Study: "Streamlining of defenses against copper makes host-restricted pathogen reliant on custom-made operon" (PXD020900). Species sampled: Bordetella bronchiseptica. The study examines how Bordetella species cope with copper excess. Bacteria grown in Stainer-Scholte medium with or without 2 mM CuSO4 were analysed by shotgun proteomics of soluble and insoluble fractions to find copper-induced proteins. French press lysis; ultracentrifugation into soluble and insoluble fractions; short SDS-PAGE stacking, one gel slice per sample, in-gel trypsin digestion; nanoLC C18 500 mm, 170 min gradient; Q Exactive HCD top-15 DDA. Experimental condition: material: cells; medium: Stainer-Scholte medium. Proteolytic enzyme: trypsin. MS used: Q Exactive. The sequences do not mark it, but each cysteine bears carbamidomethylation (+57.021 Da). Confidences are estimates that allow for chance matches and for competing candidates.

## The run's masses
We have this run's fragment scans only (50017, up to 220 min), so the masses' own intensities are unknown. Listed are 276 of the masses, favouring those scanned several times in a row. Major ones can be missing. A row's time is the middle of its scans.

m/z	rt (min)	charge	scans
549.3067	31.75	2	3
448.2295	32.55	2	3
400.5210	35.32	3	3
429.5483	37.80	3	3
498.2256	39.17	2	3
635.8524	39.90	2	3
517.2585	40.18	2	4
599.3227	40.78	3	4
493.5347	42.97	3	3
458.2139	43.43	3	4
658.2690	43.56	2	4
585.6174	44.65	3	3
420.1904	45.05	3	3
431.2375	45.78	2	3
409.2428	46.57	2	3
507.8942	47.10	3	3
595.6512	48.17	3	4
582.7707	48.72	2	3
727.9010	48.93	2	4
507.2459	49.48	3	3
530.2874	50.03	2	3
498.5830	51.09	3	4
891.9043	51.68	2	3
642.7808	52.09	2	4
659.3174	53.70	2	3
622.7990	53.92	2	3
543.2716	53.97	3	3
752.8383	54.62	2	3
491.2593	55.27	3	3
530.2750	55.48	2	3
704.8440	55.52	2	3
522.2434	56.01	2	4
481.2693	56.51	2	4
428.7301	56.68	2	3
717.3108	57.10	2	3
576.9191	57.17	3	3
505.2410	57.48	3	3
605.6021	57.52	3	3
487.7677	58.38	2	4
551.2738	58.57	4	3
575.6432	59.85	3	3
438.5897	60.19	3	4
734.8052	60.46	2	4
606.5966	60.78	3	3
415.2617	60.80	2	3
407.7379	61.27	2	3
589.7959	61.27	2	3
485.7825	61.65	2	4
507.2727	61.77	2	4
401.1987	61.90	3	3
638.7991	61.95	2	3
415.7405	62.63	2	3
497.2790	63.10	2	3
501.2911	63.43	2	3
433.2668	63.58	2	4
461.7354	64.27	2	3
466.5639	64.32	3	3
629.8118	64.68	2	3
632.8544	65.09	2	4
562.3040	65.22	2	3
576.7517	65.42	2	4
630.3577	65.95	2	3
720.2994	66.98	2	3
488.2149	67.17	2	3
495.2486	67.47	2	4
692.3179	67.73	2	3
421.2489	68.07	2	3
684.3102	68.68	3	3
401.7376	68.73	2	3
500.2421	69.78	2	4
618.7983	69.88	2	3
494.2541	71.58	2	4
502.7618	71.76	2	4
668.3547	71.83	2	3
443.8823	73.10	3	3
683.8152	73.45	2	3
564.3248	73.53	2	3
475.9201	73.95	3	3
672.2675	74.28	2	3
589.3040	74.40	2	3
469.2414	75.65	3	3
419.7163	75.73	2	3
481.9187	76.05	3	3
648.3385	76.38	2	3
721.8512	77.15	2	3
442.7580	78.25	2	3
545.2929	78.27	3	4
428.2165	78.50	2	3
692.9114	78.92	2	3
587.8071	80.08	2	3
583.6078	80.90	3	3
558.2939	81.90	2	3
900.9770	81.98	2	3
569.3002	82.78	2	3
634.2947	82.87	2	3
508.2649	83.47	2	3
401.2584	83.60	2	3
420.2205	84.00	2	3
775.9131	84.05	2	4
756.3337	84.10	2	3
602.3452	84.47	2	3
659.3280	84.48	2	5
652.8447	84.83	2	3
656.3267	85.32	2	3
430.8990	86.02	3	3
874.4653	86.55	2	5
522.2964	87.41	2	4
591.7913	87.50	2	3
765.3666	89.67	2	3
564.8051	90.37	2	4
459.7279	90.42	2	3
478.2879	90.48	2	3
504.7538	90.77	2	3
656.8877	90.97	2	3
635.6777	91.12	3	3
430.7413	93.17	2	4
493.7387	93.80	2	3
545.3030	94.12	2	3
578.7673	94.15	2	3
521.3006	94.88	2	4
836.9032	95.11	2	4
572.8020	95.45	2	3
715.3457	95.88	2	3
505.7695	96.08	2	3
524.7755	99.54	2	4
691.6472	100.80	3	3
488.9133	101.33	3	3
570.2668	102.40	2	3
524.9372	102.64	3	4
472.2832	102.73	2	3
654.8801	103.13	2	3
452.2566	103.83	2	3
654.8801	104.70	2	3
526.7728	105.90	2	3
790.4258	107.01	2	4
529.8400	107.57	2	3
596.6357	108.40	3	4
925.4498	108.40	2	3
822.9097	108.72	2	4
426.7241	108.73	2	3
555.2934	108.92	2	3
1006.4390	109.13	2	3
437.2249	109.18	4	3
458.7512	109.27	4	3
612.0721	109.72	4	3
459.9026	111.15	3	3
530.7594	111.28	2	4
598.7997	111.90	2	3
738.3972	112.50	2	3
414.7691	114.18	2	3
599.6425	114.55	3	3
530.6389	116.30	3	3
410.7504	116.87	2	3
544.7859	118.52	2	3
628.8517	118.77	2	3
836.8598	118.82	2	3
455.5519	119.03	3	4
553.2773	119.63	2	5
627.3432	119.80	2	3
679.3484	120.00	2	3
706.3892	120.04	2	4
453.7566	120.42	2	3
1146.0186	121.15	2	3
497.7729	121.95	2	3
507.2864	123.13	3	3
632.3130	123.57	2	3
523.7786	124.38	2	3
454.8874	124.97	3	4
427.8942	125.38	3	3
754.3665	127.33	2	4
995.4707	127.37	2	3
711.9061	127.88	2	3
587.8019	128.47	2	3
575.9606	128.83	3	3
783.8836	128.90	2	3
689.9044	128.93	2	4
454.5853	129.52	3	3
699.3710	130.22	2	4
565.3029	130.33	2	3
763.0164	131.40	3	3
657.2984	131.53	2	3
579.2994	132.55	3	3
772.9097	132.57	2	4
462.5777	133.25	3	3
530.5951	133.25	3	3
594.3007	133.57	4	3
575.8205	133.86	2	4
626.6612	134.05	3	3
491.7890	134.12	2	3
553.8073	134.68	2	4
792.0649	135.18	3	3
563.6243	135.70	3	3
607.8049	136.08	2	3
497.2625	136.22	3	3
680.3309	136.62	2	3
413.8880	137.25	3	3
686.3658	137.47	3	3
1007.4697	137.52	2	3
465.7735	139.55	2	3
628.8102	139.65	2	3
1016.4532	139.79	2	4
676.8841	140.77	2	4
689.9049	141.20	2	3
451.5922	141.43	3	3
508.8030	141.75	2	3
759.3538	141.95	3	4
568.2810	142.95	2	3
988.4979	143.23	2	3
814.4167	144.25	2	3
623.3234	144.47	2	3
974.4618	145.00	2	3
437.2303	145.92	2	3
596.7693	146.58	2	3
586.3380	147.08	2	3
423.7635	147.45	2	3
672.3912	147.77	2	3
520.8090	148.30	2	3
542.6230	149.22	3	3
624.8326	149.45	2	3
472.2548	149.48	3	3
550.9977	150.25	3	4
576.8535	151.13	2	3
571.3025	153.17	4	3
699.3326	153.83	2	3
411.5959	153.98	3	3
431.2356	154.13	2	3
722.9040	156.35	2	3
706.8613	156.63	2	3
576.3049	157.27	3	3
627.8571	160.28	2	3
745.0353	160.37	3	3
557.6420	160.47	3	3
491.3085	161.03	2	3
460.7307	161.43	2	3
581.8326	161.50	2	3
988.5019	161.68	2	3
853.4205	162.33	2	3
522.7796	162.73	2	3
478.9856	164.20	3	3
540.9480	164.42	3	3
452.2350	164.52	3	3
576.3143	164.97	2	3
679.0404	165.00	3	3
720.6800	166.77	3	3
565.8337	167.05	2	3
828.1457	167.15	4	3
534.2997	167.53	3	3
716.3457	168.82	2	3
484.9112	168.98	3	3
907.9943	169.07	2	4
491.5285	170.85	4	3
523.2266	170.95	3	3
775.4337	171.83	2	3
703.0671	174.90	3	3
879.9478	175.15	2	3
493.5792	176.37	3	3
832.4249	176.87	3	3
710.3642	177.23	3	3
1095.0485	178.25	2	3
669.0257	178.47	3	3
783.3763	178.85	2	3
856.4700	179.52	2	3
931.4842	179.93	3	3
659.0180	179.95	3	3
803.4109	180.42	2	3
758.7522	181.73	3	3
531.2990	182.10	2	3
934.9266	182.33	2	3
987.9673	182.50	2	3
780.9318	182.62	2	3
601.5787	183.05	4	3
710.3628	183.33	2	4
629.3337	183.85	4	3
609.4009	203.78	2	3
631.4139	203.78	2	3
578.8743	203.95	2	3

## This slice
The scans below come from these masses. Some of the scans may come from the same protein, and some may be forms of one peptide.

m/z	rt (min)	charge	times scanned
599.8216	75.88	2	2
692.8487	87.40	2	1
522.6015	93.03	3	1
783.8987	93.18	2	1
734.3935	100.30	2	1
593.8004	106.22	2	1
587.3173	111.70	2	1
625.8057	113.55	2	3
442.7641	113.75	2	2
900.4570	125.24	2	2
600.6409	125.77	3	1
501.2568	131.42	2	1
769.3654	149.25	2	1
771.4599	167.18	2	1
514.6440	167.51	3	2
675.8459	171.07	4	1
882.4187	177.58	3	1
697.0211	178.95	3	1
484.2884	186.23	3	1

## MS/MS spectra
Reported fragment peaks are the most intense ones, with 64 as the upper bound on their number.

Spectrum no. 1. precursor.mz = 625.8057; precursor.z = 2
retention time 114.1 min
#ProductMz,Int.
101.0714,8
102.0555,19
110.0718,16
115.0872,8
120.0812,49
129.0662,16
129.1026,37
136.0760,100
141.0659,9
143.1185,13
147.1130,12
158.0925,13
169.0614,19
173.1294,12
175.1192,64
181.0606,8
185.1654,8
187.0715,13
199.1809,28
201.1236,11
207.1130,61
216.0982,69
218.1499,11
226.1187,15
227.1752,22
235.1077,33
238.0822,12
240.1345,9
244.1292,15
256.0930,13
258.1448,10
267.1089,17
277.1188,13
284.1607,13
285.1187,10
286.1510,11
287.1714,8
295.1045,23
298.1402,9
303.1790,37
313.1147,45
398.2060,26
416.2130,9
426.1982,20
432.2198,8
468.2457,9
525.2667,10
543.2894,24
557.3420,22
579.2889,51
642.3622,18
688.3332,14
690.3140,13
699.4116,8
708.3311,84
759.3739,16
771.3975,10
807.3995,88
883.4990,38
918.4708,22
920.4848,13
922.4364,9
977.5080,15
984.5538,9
Peptide: EGSGLVEFEQR
ID confidence: confident
Protein: 1-deoxy-D-xylulose-5-phosphate synthase (dxs, Q7WL37)
Explained peaks: [(175.1192, "y1"), (303.1790, "y2"), (432.2198, "y3"), (579.2889, "y4"), (708.3311, "y5"), (807.3995, "y6"), (920.4848, "y7"), (977.5080, "y8"), (187.0715, "b2"), (158.0925, "y1-17"), (286.1510, "y2-17"), (169.0614, "b2-18"), (256.0930, "b3-18"), (313.1147, "b4-18"), (426.1982, "b5-18"), (525.2667, "b6-18"), (102.0555, "a1"), (240.1345, "int(SGL-18)"), (258.1448, "int(SGL)"), (277.1188, "int(EF)"), (101.0714, "imm(Q)"), (120.0812, "imm(F)")]

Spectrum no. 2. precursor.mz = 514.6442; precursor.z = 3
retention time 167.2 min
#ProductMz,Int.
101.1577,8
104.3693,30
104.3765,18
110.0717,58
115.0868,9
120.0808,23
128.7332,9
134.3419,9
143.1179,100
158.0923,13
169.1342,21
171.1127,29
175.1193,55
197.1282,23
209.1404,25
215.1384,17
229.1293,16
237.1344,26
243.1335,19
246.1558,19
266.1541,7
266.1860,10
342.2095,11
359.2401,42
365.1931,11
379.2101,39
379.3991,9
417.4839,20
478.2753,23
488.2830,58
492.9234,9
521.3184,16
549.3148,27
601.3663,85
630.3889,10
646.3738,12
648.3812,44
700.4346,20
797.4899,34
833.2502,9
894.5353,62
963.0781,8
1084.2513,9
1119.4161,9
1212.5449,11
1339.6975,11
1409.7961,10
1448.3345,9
Peptide: AVLQHVPPVLELAR
ID confidence: confident
Protein: 1-deoxy-D-xylulose-5-phosphate synthase (dxs, Q7WL37)
Explained peaks: [(175.1193, "y1"), (246.1558, "y2"), (359.2401, "y3"), (488.2830, "y4"), (601.3663, "y5"), (700.4346, "y6"), (797.4899, "y7"), (894.5353, "y8"), (171.1127, "b2"), (549.3148, "b5"), (648.3812, "b6"), (158.0923, "y1-17"), (229.1293, "y2-17"), (342.2095, "y3-17"), (266.1860, "b3-18"), (266.1541, "b5-18^2"), (143.1179, "a2"), (521.3184, "a5"), (169.1342, "int(VP-28)"), (197.1282, "int(VP)"), (209.1404, "int(HV-28)"), (215.1384, "int(LE-28)"), (237.1344, "int(HV)"), (243.1335, "int(LE)"), (365.1931, "int(QHV)"), (379.2101, "int(LQH)"), (478.2753, "int(VLQH)"), (110.0717, "imm(H)")]

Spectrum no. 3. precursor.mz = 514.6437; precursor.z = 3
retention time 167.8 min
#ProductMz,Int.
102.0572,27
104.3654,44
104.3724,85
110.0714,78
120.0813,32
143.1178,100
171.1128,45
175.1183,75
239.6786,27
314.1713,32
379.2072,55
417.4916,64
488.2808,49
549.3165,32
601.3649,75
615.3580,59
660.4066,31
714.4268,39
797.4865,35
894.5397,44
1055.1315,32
The same precursor as scan 2. Shared peaks include that scan's b2, b5, y1, y4, y5, y7 and y8.
Peptide: AVLQHVPPVLELAR
ID confidence: confident
Protein: 1-deoxy-D-xylulose-5-phosphate synthase (dxs, Q7WL37)
Explained peaks: [(175.1183, "y1"), (488.2808, "y4"), (601.3649, "y5"), (797.4865, "y7"), (894.5397, "y8"), (171.1128, "b2"), (549.3165, "b5"), (143.1178, "a2"), (314.1713, "int(ELA)"), (379.2072, "int(LQH)"), (110.0714, "imm(H)")]

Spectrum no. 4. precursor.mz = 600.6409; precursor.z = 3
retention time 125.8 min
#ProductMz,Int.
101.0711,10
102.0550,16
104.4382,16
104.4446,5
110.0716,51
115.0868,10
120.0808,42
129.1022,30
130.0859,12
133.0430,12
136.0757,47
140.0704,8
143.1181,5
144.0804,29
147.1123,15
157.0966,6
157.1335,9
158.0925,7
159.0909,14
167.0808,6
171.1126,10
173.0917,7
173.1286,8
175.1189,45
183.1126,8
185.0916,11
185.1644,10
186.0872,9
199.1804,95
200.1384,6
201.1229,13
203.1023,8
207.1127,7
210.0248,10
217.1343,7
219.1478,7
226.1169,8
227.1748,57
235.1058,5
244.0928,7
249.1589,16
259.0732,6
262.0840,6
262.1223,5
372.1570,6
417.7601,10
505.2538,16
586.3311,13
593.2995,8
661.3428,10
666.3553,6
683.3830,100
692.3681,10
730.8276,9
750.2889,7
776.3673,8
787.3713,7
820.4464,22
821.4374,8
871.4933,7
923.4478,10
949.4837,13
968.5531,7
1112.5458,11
Peptide: LLLSTCYEHPGPASVR
ID confidence: confident
Protein: 1-deoxy-D-xylulose-5-phosphate synthase (dxs, Q7WL37)
Explained peaks: [(175.1189, "y1"), (586.3311, "y6"), (683.3830, "y7"), (820.4464, "y8"), (949.4837, "y9"), (1112.5458, "y10"), (730.8276, "y13^2"), (787.3713, "y14^2"), (227.1748, "b2"), (158.0925, "y1-17"), (666.3553, "y7-17"), (199.1804, "a2"), (173.1286, "int(LS-28)"), (183.1126, "int(LS-18)"), (201.1229, "int(LS)"), (226.1169, "int(GPA)"), (262.0840, "int(TC)"), (102.0550, "imm(E)"), (110.0716, "imm(H)"), (133.0430, "imm(C(cam))"), (136.0757, "imm(Y)")]

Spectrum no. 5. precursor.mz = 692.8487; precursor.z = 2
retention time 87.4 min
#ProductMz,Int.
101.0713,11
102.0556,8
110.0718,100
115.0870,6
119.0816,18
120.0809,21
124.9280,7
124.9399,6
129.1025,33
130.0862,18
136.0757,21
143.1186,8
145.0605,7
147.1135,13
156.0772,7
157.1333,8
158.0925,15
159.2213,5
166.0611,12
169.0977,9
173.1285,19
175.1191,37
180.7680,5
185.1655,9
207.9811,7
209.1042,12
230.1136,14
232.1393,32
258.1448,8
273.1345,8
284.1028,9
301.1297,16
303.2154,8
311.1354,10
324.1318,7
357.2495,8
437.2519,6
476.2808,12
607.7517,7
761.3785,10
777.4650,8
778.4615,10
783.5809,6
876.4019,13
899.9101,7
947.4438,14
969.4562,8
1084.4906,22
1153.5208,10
Peptide: LSVHADLETADGR at M+1
ID confidence: confident
Protein: CoA-transferase family III protein (L490_2698, A0ABR4RIZ8)
Explained peaks: [(175.1191, "y1"), (232.1393, "y2"), (761.3785, "y7"), (876.4019, "y8"), (947.4438, "y9"), (1084.4906, "y10"), (437.2519, "b4"), (158.0925, "y1-17"), (173.1285, "a2"), (324.1318, "int(HAD)"), (102.0556, "imm(E)"), (110.0718, "imm(H)")]

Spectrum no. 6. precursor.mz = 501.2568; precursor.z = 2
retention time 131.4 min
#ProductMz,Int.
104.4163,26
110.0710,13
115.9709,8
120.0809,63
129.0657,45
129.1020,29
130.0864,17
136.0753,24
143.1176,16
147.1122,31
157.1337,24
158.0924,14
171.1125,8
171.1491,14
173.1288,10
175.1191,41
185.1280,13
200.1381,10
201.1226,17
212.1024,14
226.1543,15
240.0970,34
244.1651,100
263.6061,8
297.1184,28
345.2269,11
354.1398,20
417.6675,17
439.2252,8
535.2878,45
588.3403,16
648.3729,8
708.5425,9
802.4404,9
Peptide: [Gln->pyro-Glu]-QQGGISGFPK
ID confidence: confident
Protein: 1-deoxy-D-xylulose-5-phosphate synthase (dxs, Q7WL37)
Explained peaks: [(147.1122, "y1"), (244.1651, "y2"), (535.2878, "y5"), (648.3729, "y6"), (240.0970, "b2"), (297.1184, "b3"), (354.1398, "b4"), (129.1020, "y1-18"), (130.0864, "y1-17"), (226.1543, "y2-18"), (212.1024, "a2"), (143.1176, "int(GI-28)"), (171.1125, "int(GI)"), (173.1288, "int(IS-28)"), (201.1226, "int(IS)"), (120.0809, "imm(F)")]

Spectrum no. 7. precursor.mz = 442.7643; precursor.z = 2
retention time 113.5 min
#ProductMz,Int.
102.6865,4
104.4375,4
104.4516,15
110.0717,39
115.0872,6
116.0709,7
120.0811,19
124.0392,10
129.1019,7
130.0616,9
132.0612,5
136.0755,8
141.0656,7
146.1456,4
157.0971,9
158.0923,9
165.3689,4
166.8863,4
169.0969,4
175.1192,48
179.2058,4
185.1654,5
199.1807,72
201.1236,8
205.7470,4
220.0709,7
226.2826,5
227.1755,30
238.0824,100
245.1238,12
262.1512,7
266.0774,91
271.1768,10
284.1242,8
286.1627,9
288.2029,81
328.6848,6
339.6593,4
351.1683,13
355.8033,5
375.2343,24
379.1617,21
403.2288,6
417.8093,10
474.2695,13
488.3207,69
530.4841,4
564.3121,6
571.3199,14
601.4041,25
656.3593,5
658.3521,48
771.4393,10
Peptide: ILSPADLR
ID confidence: confident
Protein: 1-deoxy-D-xylulose-5-phosphate synthase (dxs, Q7WL37)
Explained peaks: [(175.1192, "y1"), (288.2029, "y2"), (403.2288, "y3"), (474.2695, "y4"), (571.3199, "y5"), (286.1627, "y5^2"), (658.3521, "y6"), (771.4393, "y7"), (227.1755, "b2"), (158.0923, "y1-17"), (271.1768, "y2-17"), (199.1807, "a2"), (284.1242, "int(PAD)")]

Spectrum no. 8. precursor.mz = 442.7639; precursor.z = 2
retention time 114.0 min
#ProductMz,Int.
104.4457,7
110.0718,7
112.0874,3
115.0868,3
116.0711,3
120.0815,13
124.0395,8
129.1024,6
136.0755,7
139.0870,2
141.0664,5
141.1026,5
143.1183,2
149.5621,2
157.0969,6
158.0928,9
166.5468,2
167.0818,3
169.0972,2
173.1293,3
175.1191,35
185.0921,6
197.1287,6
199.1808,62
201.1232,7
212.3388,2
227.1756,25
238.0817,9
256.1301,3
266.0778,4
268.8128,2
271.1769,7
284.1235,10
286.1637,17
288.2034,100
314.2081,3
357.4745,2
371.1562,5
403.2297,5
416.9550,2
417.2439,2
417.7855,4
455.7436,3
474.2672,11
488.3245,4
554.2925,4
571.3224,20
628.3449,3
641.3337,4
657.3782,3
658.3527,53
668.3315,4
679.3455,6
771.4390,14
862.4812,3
Same precursor as scan 7. Recurring here: that scan's y1, y2, y3, y4, y5, y5^2, y6 and y7.
Peptide: ILSPADLR
ID confidence: confident
Protein: 1-deoxy-D-xylulose-5-phosphate synthase (dxs, Q7WL37)
Explained peaks: [(175.1191, "y1"), (288.2034, "y2"), (403.2297, "y3"), (474.2672, "y4"), (571.3224, "y5"), (286.1637, "y5^2"), (658.3527, "y6"), (771.4390, "y7"), (227.1756, "b2"), (314.2081, "b3"), (158.0928, "y1-17"), (271.1769, "y2-17"), (554.2925, "y5-17"), (199.1808, "a2"), (141.1026, "int(PA-28)"), (157.0969, "int(SP-28)"), (167.0818, "int(SP-18)"), (169.0972, "int(PA)"), (173.1293, "int(LS-28)"), (185.0921, "int(SP)"), (201.1232, "int(LS)"), (256.1301, "int(SPA)"), (284.1235, "int(PAD)"), (371.1562, "int(SPAD)"), (112.0874, "imm(R-17)")]

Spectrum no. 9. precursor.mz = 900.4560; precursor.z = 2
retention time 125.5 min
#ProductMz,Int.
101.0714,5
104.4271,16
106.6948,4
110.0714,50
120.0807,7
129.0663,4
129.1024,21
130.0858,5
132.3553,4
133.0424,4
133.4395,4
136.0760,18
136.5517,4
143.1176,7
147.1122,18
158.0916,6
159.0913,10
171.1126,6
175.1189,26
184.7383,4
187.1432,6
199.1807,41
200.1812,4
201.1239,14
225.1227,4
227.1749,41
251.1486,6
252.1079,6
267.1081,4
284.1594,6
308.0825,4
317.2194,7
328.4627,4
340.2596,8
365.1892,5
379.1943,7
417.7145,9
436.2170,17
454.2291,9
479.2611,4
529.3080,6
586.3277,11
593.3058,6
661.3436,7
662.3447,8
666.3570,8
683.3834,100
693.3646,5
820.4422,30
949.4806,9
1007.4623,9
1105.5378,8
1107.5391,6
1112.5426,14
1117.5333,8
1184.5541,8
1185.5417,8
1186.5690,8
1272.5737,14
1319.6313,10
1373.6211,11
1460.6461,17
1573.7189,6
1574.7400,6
The same neutral mass as scan 4, in a different charge state and at about the same time. The peaks in common include that scan's b2, y1, y6, y7, y8, y9 and y10.
Peptide: LLLSTCYEHPGPASVR
ID confidence: confident
Protein: 1-deoxy-D-xylulose-5-phosphate synthase (dxs, Q7WL37)
Explained peaks: [(175.1189, "y1"), (529.3080, "y5"), (586.3277, "y6"), (683.3834, "y7"), (820.4422, "y8"), (949.4806, "y9"), (1112.5426, "y10"), (1272.5737, "y11"), (1373.6211, "y12"), (1460.6461, "y13"), (1573.7189, "y14"), (227.1749, "b2"), (340.2596, "b3"), (1117.5333, "b9"), (158.0916, "y1-17"), (666.3570, "y7-17"), (199.1807, "a2"), (201.1239, "int(LS)"), (267.1081, "int(EH)"), (110.0714, "imm(H)"), (133.0424, "imm(C(cam))"), (136.0760, "imm(Y)")]

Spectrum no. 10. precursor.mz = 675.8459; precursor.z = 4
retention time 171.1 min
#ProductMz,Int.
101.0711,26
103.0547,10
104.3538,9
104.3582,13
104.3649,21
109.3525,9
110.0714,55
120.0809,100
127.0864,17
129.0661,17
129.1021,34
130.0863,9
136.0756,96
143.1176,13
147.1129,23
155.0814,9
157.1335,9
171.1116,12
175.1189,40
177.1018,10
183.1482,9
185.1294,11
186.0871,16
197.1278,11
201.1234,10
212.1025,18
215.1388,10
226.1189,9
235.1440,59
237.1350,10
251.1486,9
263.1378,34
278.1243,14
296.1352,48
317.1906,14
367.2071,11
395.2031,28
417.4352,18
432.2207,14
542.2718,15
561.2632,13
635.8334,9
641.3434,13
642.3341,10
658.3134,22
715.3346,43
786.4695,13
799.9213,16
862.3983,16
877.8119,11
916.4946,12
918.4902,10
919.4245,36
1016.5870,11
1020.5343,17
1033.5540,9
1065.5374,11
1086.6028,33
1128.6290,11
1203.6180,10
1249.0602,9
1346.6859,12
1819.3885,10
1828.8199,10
Peptide: SAHVFVQGYRPGGLQALGFGPEDAAR
ID confidence: probable
Protein: CoA-transferase family III protein (L490_2698, A0ABR4RIZ8)
Explained peaks: [(175.1189, "y1"), (317.1906, "y3"), (432.2207, "y4"), (561.2632, "y5"), (658.3134, "y6"), (715.3346, "y7"), (862.3983, "y8"), (919.4245, "y9"), (296.1352, "b3"), (395.2031, "b4"), (542.2718, "b5"), (641.3434, "b6"), (278.1243, "b3-18"), (367.2071, "a4"), (127.0864, "int(PG-28)"), (143.1176, "int(GL-28)"), (155.0814, "int(PG)"), (157.1335, "int(AL-28)"), (171.1116, "int(GL)"), (185.1294, "int(AL)"), (186.0871, "int(QG)"), (212.1025, "int(PGG)"), (237.1350, "int(HV)"), (101.0711, "imm(Q)"), (110.0714, "imm(H)"), (120.0809, "imm(F)"), (136.0756, "imm(Y)")]

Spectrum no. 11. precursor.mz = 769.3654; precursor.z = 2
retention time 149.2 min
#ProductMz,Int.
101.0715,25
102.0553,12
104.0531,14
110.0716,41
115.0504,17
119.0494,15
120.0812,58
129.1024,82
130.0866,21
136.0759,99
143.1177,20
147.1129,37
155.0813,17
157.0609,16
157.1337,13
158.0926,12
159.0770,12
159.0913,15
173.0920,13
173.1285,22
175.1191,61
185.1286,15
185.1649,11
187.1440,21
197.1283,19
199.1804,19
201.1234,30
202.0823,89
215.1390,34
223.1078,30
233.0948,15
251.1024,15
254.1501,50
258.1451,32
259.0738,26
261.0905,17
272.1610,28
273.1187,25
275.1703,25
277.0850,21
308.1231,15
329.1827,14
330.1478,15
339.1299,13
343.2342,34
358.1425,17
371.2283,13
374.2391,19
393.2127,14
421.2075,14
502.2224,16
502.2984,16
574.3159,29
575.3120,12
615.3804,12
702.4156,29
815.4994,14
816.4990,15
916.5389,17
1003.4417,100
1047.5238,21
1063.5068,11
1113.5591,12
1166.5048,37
Peptide: ITGVYPCGDGGWVR at M+1
ID confidence: probable
Protein: CoA-transferase family III protein (L490_2698, A0ABR4RIZ8)
Explained peaks: [(175.1191, "y1"), (1003.4417, "y9"), (502.2224, "y9^2"), (1166.5048, "y10"), (215.1390, "b2"), (272.1610, "b3"), (371.2283, "b4"), (158.0926, "y1-17"), (197.1283, "b2-18"), (254.1501, "b3-18"), (187.1440, "a2"), (343.2342, "a4"), (258.1451, "int(TGV)"), (421.2075, "int(TGVY)"), (136.0759, "imm(Y)"), (159.0913, "imm(W)")]

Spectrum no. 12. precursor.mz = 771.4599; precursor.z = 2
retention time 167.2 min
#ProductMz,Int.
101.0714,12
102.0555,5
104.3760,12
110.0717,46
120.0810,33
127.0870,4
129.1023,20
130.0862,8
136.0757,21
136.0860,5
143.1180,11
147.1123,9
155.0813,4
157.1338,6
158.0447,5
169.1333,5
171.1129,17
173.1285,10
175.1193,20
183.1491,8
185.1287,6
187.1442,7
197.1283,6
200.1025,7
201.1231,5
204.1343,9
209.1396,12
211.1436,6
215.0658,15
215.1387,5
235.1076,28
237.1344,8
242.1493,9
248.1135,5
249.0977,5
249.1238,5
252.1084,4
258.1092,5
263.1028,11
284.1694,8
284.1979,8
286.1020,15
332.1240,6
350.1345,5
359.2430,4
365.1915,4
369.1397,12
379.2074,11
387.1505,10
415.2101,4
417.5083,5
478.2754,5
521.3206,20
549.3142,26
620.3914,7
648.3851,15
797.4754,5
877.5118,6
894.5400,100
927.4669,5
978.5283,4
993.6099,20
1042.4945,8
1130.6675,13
Same neutral mass as scan 3, at another charge. The peaks in common include that scan's b2, b5, y1 and y8.
Peptide: AVLQHVPPVLELAR
ID confidence: confident
Protein: 1-deoxy-D-xylulose-5-phosphate synthase (dxs, Q7WL37)
Explained peaks: [(175.1193, "y1"), (359.2430, "y3"), (894.5400, "y8"), (993.6099, "y9"), (1130.6675, "y10"), (171.1129, "b2"), (284.1979, "b3"), (549.3142, "b5"), (648.3851, "b6"), (877.5118, "y8-17"), (143.1180, "a2"), (521.3206, "a5"), (620.3914, "a6"), (365.1915, "int(QHV)"), (379.2074, "int(LQH)"), (478.2754, "int(VLQH)"), (101.0714, "imm(Q)"), (102.0555, "imm(E)"), (110.0717, "imm(H)")]

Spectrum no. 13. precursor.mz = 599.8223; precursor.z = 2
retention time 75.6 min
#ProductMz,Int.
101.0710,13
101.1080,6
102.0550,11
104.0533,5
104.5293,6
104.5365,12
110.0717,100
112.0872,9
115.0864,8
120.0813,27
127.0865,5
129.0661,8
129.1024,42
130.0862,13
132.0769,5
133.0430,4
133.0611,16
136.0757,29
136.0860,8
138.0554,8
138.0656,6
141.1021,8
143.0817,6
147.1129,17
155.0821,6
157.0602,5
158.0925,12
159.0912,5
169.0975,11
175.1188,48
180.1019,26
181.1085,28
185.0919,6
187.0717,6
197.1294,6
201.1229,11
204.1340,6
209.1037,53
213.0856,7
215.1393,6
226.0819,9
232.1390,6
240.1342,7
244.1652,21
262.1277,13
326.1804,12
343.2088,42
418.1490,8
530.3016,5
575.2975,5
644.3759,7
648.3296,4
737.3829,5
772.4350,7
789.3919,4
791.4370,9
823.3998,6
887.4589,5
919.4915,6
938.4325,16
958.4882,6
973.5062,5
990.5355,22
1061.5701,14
Peptide: HAAQFSLTPAR
ID confidence: confident
Protein: CoA-transferase family III protein (L490_2698, A0ABR4RIZ8)
Explained peaks: [(175.1188, "y1"), (343.2088, "y3"), (644.3759, "y6"), (791.4370, "y7"), (919.4915, "y8"), (990.5355, "y9"), (1061.5701, "y10"), (209.1037, "b2"), (158.0925, "y1-17"), (326.1804, "y3-17"), (973.5062, "y9-17"), (262.1277, "b3-18"), (737.3829, "b7-18"), (181.1085, "a2"), (115.0864, "int(AA-28)"), (141.1021, "int(PA-28)"), (143.0817, "int(AA)"), (169.0975, "int(PA)"), (197.1294, "int(LT-18)"), (201.1229, "int(SL)"), (215.1393, "int(LT)"), (101.0710, "imm(Q)"), (110.0717, "imm(H)"), (112.0872, "imm(R-17)"), (120.0813, "imm(F)")]

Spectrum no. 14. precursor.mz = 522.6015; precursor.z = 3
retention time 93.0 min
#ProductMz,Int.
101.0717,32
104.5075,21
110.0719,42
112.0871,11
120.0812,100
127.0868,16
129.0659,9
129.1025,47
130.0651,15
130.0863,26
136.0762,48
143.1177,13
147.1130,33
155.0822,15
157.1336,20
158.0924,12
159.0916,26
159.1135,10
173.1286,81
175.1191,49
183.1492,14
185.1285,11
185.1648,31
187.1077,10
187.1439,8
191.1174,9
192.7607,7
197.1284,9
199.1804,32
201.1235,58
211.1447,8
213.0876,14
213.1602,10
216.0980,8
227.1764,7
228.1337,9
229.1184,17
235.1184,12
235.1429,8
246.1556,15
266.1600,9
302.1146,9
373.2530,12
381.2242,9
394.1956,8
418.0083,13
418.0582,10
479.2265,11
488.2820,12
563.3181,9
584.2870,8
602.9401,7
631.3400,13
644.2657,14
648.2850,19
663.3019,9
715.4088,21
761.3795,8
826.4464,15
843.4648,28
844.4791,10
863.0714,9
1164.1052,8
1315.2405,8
Peptide: IVWDVGHQSYPHK
ID confidence: unlikely
Protein: 1-deoxy-D-xylulose-5-phosphate synthase (dxs, Q7WL37), if the peptide is right
Explained peaks: [(147.1130, "y1"), (381.2242, "y3"), (191.1174, "y3^2"), (584.2870, "y10^2"), (213.1602, "b2"), (129.1025, "y1-18"), (130.0863, "y1-17"), (266.1600, "y2-18"), (185.1648, "a2"), (101.0717, "imm(Q)"), (110.0719, "imm(H)"), (136.0762, "imm(Y)"), (159.0916, "imm(W)")]

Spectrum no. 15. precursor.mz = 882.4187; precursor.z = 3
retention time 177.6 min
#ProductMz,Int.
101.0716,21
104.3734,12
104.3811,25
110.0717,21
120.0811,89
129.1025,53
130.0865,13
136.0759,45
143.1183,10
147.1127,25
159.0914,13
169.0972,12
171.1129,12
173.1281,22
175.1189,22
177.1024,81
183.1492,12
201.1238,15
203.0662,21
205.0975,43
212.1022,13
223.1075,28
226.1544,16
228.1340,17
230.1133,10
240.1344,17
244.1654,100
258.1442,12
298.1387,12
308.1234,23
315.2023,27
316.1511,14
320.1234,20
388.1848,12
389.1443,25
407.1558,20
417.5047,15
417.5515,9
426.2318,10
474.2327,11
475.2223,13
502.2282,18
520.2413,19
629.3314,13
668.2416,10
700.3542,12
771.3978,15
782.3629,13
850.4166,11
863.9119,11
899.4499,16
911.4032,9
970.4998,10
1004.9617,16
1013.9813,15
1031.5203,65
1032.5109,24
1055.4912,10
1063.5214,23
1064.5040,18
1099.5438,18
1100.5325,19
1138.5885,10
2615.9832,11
Peptide: GFDSLVQTATGFNHAEAQAAGQEAPK
ID confidence: probable
Protein: CoA-transferase family III protein (L490_2698, A0ABR4RIZ8)
Explained peaks: [(147.1127, "y1"), (244.1654, "y2"), (315.2023, "y3"), (629.3314, "y6"), (700.3542, "y7"), (771.3978, "y8"), (899.4499, "y9"), (970.4998, "y10"), (1099.5438, "y11"), (863.9119, "y17^2"), (1013.9813, "y20^2"), (1063.5214, "y21^2"), (205.0975, "b2"), (320.1234, "b3"), (407.1558, "b4"), (520.2413, "b5"), (129.1025, "y1-18"), (130.0865, "y1-17"), (226.1544, "y2-18"), (426.2318, "y4-18"), (1004.9617, "y20-18^2"), (389.1443, "b4-18"), (502.2282, "b5-18"), (177.1024, "a2"), (169.0972, "int(AP)"), (173.1281, "int(SL-28)"), (201.1238, "int(SL)"), (203.0662, "int(DS)"), (212.1022, "int(QT-18)"), (228.1340, "int(VQ)"), (230.1133, "int(QT)"), (298.1387, "int(EAP)"), (316.1511, "int(DSL)"), (101.0716, "imm(Q)"), (110.0717, "imm(H)"), (120.0811, "imm(F)")]

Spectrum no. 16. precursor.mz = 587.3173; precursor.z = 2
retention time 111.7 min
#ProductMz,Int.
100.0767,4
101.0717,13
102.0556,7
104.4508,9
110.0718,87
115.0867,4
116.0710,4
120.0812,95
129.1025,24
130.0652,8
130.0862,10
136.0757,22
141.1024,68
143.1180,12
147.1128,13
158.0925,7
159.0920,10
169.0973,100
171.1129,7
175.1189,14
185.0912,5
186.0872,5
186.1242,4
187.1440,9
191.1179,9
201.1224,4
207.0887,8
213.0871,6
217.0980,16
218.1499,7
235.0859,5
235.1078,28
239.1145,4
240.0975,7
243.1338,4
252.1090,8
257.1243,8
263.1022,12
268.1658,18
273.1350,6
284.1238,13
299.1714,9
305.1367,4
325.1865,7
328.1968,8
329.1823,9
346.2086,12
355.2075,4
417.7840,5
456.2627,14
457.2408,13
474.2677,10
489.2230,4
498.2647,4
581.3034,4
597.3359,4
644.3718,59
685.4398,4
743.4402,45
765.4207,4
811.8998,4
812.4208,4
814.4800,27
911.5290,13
Peptide: FDPAVGIQQAK
ID confidence: confident
Protein: 1-deoxy-D-xylulose-5-phosphate synthase (dxs, Q7WL37)
Explained peaks: [(147.1128, "y1"), (218.1499, "y2"), (346.2086, "y3"), (474.2677, "y4"), (644.3718, "y6"), (743.4402, "y7"), (814.4800, "y8"), (911.5290, "y9"), (263.1022, "b2"), (129.1025, "y1-18"), (130.0862, "y1-17"), (201.1224, "y2-17"), (328.1968, "y3-18"), (329.1823, "y3-17"), (457.2408, "y4-17"), (235.1078, "a2"), (268.1658, "int(PAV)"), (284.1238, "int(DPA)"), (299.1714, "int(GIQ)"), (325.1865, "int(PAVG)"), (101.0717, "imm(Q)"), (120.0812, "imm(F)")]

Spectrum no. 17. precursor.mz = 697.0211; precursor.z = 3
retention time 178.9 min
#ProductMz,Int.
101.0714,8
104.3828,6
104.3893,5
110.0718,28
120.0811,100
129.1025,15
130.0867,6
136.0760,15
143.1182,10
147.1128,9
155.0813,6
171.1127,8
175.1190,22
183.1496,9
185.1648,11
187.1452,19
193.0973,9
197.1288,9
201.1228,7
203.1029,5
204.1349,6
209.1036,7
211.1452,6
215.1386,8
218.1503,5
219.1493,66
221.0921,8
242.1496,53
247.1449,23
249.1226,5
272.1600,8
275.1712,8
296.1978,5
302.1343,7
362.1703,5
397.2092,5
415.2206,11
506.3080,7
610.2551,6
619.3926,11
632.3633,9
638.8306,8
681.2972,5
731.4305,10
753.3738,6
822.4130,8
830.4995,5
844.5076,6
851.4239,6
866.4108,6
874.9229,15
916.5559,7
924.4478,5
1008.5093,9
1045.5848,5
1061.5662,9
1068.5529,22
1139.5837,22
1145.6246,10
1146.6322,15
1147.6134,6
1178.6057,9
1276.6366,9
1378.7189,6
Peptide: AGLVGADGATHAGNYDIAFLR
ID confidence: probable
Protein: 1-deoxy-D-xylulose-5-phosphate synthase (dxs, Q7WL37)
Explained peaks: [(175.1190, "y1"), (506.3080, "y4"), (619.3926, "y5"), (1068.5529, "y9"), (1139.5837, "y10"), (1276.6366, "y11"), (638.8306, "y11^2"), (753.3738, "y14^2"), (874.9229, "y17^2"), (924.4478, "y18^2"), (242.1496, "b3"), (866.4108, "y17-17^2"), (101.0714, "a2"), (143.1182, "int(GL-28)"), (171.1127, "int(GL)"), (209.1036, "int(HA)"), (110.0718, "imm(H)"), (120.0811, "imm(F)"), (136.0760, "imm(Y)")]

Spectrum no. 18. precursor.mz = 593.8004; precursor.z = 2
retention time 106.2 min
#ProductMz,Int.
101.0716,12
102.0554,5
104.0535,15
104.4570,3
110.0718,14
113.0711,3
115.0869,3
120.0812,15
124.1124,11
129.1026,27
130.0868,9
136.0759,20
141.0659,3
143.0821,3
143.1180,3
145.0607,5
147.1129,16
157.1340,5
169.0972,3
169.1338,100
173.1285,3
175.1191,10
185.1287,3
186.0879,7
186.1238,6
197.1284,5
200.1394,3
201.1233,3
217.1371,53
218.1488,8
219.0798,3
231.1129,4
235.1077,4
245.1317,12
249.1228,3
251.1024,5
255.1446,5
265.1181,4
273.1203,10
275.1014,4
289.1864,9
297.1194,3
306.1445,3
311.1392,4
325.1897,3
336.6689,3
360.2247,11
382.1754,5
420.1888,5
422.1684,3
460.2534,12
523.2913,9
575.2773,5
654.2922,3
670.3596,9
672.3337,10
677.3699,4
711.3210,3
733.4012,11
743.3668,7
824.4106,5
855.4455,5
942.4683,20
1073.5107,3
Peptide: LMSGQFYAAAK
ID confidence: confident
Protein: 1-deoxy-D-xylulose-5-phosphate synthase (dxs, Q7WL37)
Explained peaks: [(147.1129, "y1"), (218.1488, "y2"), (289.1864, "y3"), (360.2247, "y4"), (523.2913, "y5"), (670.3596, "y6"), (855.4455, "y8"), (942.4683, "y9"), (1073.5107, "y10"), (245.1317, "b2"), (129.1026, "y1-18"), (130.0868, "y1-17"), (200.1394, "y2-18"), (201.1233, "y2-17"), (217.1371, "a2"), (273.1203, "int(SGQ)"), (306.1445, "int(YAA)"), (382.1754, "int(FYA)"), (420.1888, "int(SGQF)"), (101.0716, "imm(Q)"), (104.0535, "imm(M)"), (120.0812, "imm(F)"), (136.0759, "imm(Y)")]
Another precursor seems to contribute: LAAQHGVM[Oxidation]LVAPDTSPR (3+), giving y1 175.1191, b2 185.1287, y4 460.2534, y5 575.2773, y6 672.3337, b7 677.3699, y7 743.3668, b8 824.4106

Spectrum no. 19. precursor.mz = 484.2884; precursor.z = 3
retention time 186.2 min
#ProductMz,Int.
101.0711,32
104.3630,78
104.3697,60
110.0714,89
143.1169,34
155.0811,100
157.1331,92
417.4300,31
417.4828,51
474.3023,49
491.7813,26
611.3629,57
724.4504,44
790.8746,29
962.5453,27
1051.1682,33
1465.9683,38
Peptide: ALPGLQFLHVVTR
ID confidence: probable
Protein: 1-deoxy-D-xylulose-5-phosphate synthase (dxs, Q7WL37)
Explained peaks: [(474.3023, "y4"), (611.3629, "y5"), (724.4504, "y6"), (491.7813, "y8-17^2"), (157.1331, "a2"), (155.0811, "int(PG)"), (101.0711, "imm(Q)"), (110.0714, "imm(H)")]

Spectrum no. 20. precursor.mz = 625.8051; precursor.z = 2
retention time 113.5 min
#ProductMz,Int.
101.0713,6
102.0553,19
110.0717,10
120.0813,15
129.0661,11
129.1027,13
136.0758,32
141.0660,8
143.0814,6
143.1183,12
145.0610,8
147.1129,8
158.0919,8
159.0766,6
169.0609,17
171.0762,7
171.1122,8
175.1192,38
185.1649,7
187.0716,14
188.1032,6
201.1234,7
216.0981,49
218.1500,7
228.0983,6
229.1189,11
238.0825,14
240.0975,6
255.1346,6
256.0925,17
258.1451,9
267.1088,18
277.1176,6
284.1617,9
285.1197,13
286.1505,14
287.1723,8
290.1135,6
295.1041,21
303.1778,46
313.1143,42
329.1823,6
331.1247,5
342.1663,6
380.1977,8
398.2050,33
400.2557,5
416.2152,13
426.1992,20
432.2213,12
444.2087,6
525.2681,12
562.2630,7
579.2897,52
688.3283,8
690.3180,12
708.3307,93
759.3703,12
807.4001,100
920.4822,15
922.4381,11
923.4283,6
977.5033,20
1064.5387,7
Same precursor as scan 1. The peaks in common include scan 1's y1, y2, y3, y4, y5, y6, y7 and y8.
Peptide: EGSGLVEFEQR
ID confidence: confident
Protein: 1-deoxy-D-xylulose-5-phosphate synthase (dxs, Q7WL37)
Explained peaks: [(175.1192, "y1"), (303.1778, "y2"), (432.2213, "y3"), (579.2897, "y4"), (708.3307, "y5"), (807.4001, "y6"), (920.4822, "y7"), (977.5033, "y8"), (1064.5387, "y9"), (187.0716, "b2"), (331.1247, "b4"), (444.2087, "b5"), (158.0919, "y1-17"), (286.1505, "y2-17"), (562.2630, "y4-17"), (690.3180, "y5-18"), (169.0609, "b2-18"), (256.0925, "b3-18"), (313.1143, "b4-18"), (426.1992, "b5-18"), (525.2681, "b6-18"), (102.0553, "a1"), (159.0766, "a2"), (416.2152, "a5"), (143.1183, "int(GL-28)"), (145.0610, "int(GS)"), (171.1122, "int(GL)"), (201.1234, "int(VE-28)"), (229.1189, "int(VE)"), (258.1451, "int(SGL)"), (277.1176, "int(EF)"), (101.0713, "imm(Q)"), (120.0813, "imm(F)")]

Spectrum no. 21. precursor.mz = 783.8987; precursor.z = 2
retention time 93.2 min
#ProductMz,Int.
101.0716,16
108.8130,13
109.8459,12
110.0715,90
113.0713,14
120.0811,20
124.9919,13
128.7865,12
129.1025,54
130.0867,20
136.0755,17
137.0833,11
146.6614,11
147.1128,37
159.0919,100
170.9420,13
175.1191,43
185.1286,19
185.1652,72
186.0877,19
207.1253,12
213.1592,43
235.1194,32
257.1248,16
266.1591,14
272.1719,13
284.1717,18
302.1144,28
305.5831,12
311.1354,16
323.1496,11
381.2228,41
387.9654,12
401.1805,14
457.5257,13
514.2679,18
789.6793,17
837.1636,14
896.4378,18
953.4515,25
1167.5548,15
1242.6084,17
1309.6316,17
Peptide: IVWDVGHQSYPHK at M+1
ID confidence: confident
Protein: 1-deoxy-D-xylulose-5-phosphate synthase (dxs, Q7WL37)
Explained peaks: [(147.1128, "y1"), (284.1717, "y2"), (381.2228, "y3"), (896.4378, "y7"), (953.4515, "y8"), (1167.5548, "y10"), (213.1592, "b2"), (514.2679, "b4"), (129.1025, "y1-18"), (130.0867, "y1-17"), (266.1591, "y2-18"), (185.1652, "a2"), (207.1253, "int(PH-28)"), (235.1194, "int(PH)"), (302.1144, "int(WD)"), (401.1805, "int(VWD)"), (101.0716, "imm(Q)"), (110.0715, "imm(H)"), (136.0755, "imm(Y)"), (159.0919, "imm(W)")]

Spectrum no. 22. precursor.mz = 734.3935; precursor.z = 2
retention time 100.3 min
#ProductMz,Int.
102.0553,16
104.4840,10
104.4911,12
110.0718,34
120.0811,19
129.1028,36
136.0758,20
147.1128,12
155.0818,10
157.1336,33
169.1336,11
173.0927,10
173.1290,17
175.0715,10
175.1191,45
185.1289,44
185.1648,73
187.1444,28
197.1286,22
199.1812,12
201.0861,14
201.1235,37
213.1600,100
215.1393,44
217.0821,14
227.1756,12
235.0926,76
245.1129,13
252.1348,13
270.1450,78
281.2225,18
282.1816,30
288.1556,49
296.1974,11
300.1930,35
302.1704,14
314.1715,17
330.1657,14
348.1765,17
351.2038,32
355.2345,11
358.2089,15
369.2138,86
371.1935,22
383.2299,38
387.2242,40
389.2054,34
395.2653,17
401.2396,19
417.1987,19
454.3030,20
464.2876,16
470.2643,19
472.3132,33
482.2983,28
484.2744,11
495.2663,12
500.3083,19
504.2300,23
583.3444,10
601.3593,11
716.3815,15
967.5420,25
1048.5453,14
Peptide: LAEADPVLYHGPGK at M+1
ID confidence: possible
Protein: 1-deoxy-D-xylulose-5-phosphate synthase (dxs, Q7WL37), if the peptide is right
Explained peaks: [(147.1128, "y1"), (358.2089, "y4"), (495.2663, "y5"), (967.5420, "y9"), (484.2744, "y9^2"), (185.1289, "b2"), (314.1715, "b3"), (129.1028, "y1-18"), (157.1336, "a2"), (102.0553, "imm(E)"), (110.0718, "imm(H)"), (136.0758, "imm(Y)")]

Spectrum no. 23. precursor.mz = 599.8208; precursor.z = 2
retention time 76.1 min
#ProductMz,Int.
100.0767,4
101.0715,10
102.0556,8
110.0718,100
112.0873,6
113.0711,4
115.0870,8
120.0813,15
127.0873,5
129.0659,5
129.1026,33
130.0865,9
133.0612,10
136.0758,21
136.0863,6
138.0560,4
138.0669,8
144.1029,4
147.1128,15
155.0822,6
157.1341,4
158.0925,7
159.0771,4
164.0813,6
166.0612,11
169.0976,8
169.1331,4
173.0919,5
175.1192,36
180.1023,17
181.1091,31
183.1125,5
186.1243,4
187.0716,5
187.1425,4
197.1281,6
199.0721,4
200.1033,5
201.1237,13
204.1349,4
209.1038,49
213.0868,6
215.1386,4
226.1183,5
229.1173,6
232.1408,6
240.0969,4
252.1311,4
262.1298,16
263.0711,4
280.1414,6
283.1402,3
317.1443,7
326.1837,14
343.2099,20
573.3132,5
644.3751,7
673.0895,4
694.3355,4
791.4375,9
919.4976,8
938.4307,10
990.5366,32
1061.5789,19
The same precursor as scan 13. The peaks in common include that scan's b2, y1, y3, y6, y7, y8, y9 and y10.
Peptide: HAAQFSLTPAR
ID confidence: confident
Protein: CoA-transferase family III protein (L490_2698, A0ABR4RIZ8)
Explained peaks: [(175.1192, "y1"), (343.2099, "y3"), (644.3751, "y6"), (791.4375, "y7"), (919.4976, "y8"), (990.5366, "y9"), (1061.5789, "y10"), (209.1038, "b2"), (280.1414, "b3"), (158.0925, "y1-17"), (326.1837, "y3-17"), (262.1298, "b3-18"), (181.1091, "a2"), (169.0976, "int(PA)"), (183.1125, "int(SL-18)"), (187.1425, "int(LT-28)"), (197.1281, "int(LT-18)"), (200.1033, "int(AQ)"), (201.1237, "int(SL)"), (215.1386, "int(LT)"), (101.0715, "imm(Q)"), (110.0718, "imm(H)"), (112.0873, "imm(R-17)"), (120.0813, "imm(F)")]

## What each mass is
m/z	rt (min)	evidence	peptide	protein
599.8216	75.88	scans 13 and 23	HAAQFSLTPAR	CoA-transferase family III protein (A0ABR4RIZ8)
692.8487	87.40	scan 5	LSVHADLETADGR at M+1	CoA-transferase family III protein (A0ABR4RIZ8)
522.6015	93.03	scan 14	IVWDVGHQSYPHK (only a guess)	dxs, if the peptide is right
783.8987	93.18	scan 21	IVWDVGHQSYPHK at M+1	dxs
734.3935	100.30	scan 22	LAEADPVLYHGPGK at M+1 (uncertain)	dxs, if the peptide is right
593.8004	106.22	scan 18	LMSGQFYAAAK	dxs
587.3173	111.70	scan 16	FDPAVGIQQAK	dxs
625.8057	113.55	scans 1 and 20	EGSGLVEFEQR	dxs
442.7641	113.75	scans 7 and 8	ILSPADLR	dxs
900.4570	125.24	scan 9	LLLSTCYEHPGPASVR	dxs
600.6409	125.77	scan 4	LLLSTCYEHPGPASVR	dxs
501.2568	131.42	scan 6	[Gln->pyro-Glu]-QQGGISGFPK	dxs
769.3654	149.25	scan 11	ITGVYPCGDGGWVR at M+1	CoA-transferase family III protein (A0ABR4RIZ8)
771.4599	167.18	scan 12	AVLQHVPPVLELAR	dxs
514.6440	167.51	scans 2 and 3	AVLQHVPPVLELAR	dxs
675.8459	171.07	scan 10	SAHVFVQGYRPGGLQALGFGPEDAAR	CoA-transferase family III protein (A0ABR4RIZ8)
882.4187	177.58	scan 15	GFDSLVQTATGFNHAEAQAAGQEAPK	CoA-transferase family III protein (A0ABR4RIZ8)
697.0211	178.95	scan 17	AGLVGADGATHAGNYDIAFLR	dxs
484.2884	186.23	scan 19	ALPGLQFLHVVTR	dxs

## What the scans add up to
- Scans 1, 2, 3, 4, 6, 7, 8, 9, 12, 16, 17, 18, 19, 20 and 21: 10 peptides of 1-deoxy-D-xylulose-5-phosphate synthase (dxs, Q7WL37). These scans cover residues 9-16, 69-81, 95-104, 195-205, 210-223, 267-279, 300-310, 344-354, 417-437 and 455-470 of its 620 residues. Scans 14 and 22 may belong here too.
- Scans 5, 10, 11, 13, 15 and 23: 5 peptides of CoA-transferase family III protein (L490_2698, A0ABR4RIZ8). These scans cover residues 105-118, 267-279, 288-313, 337-362 and 444-454 of its 472 residues.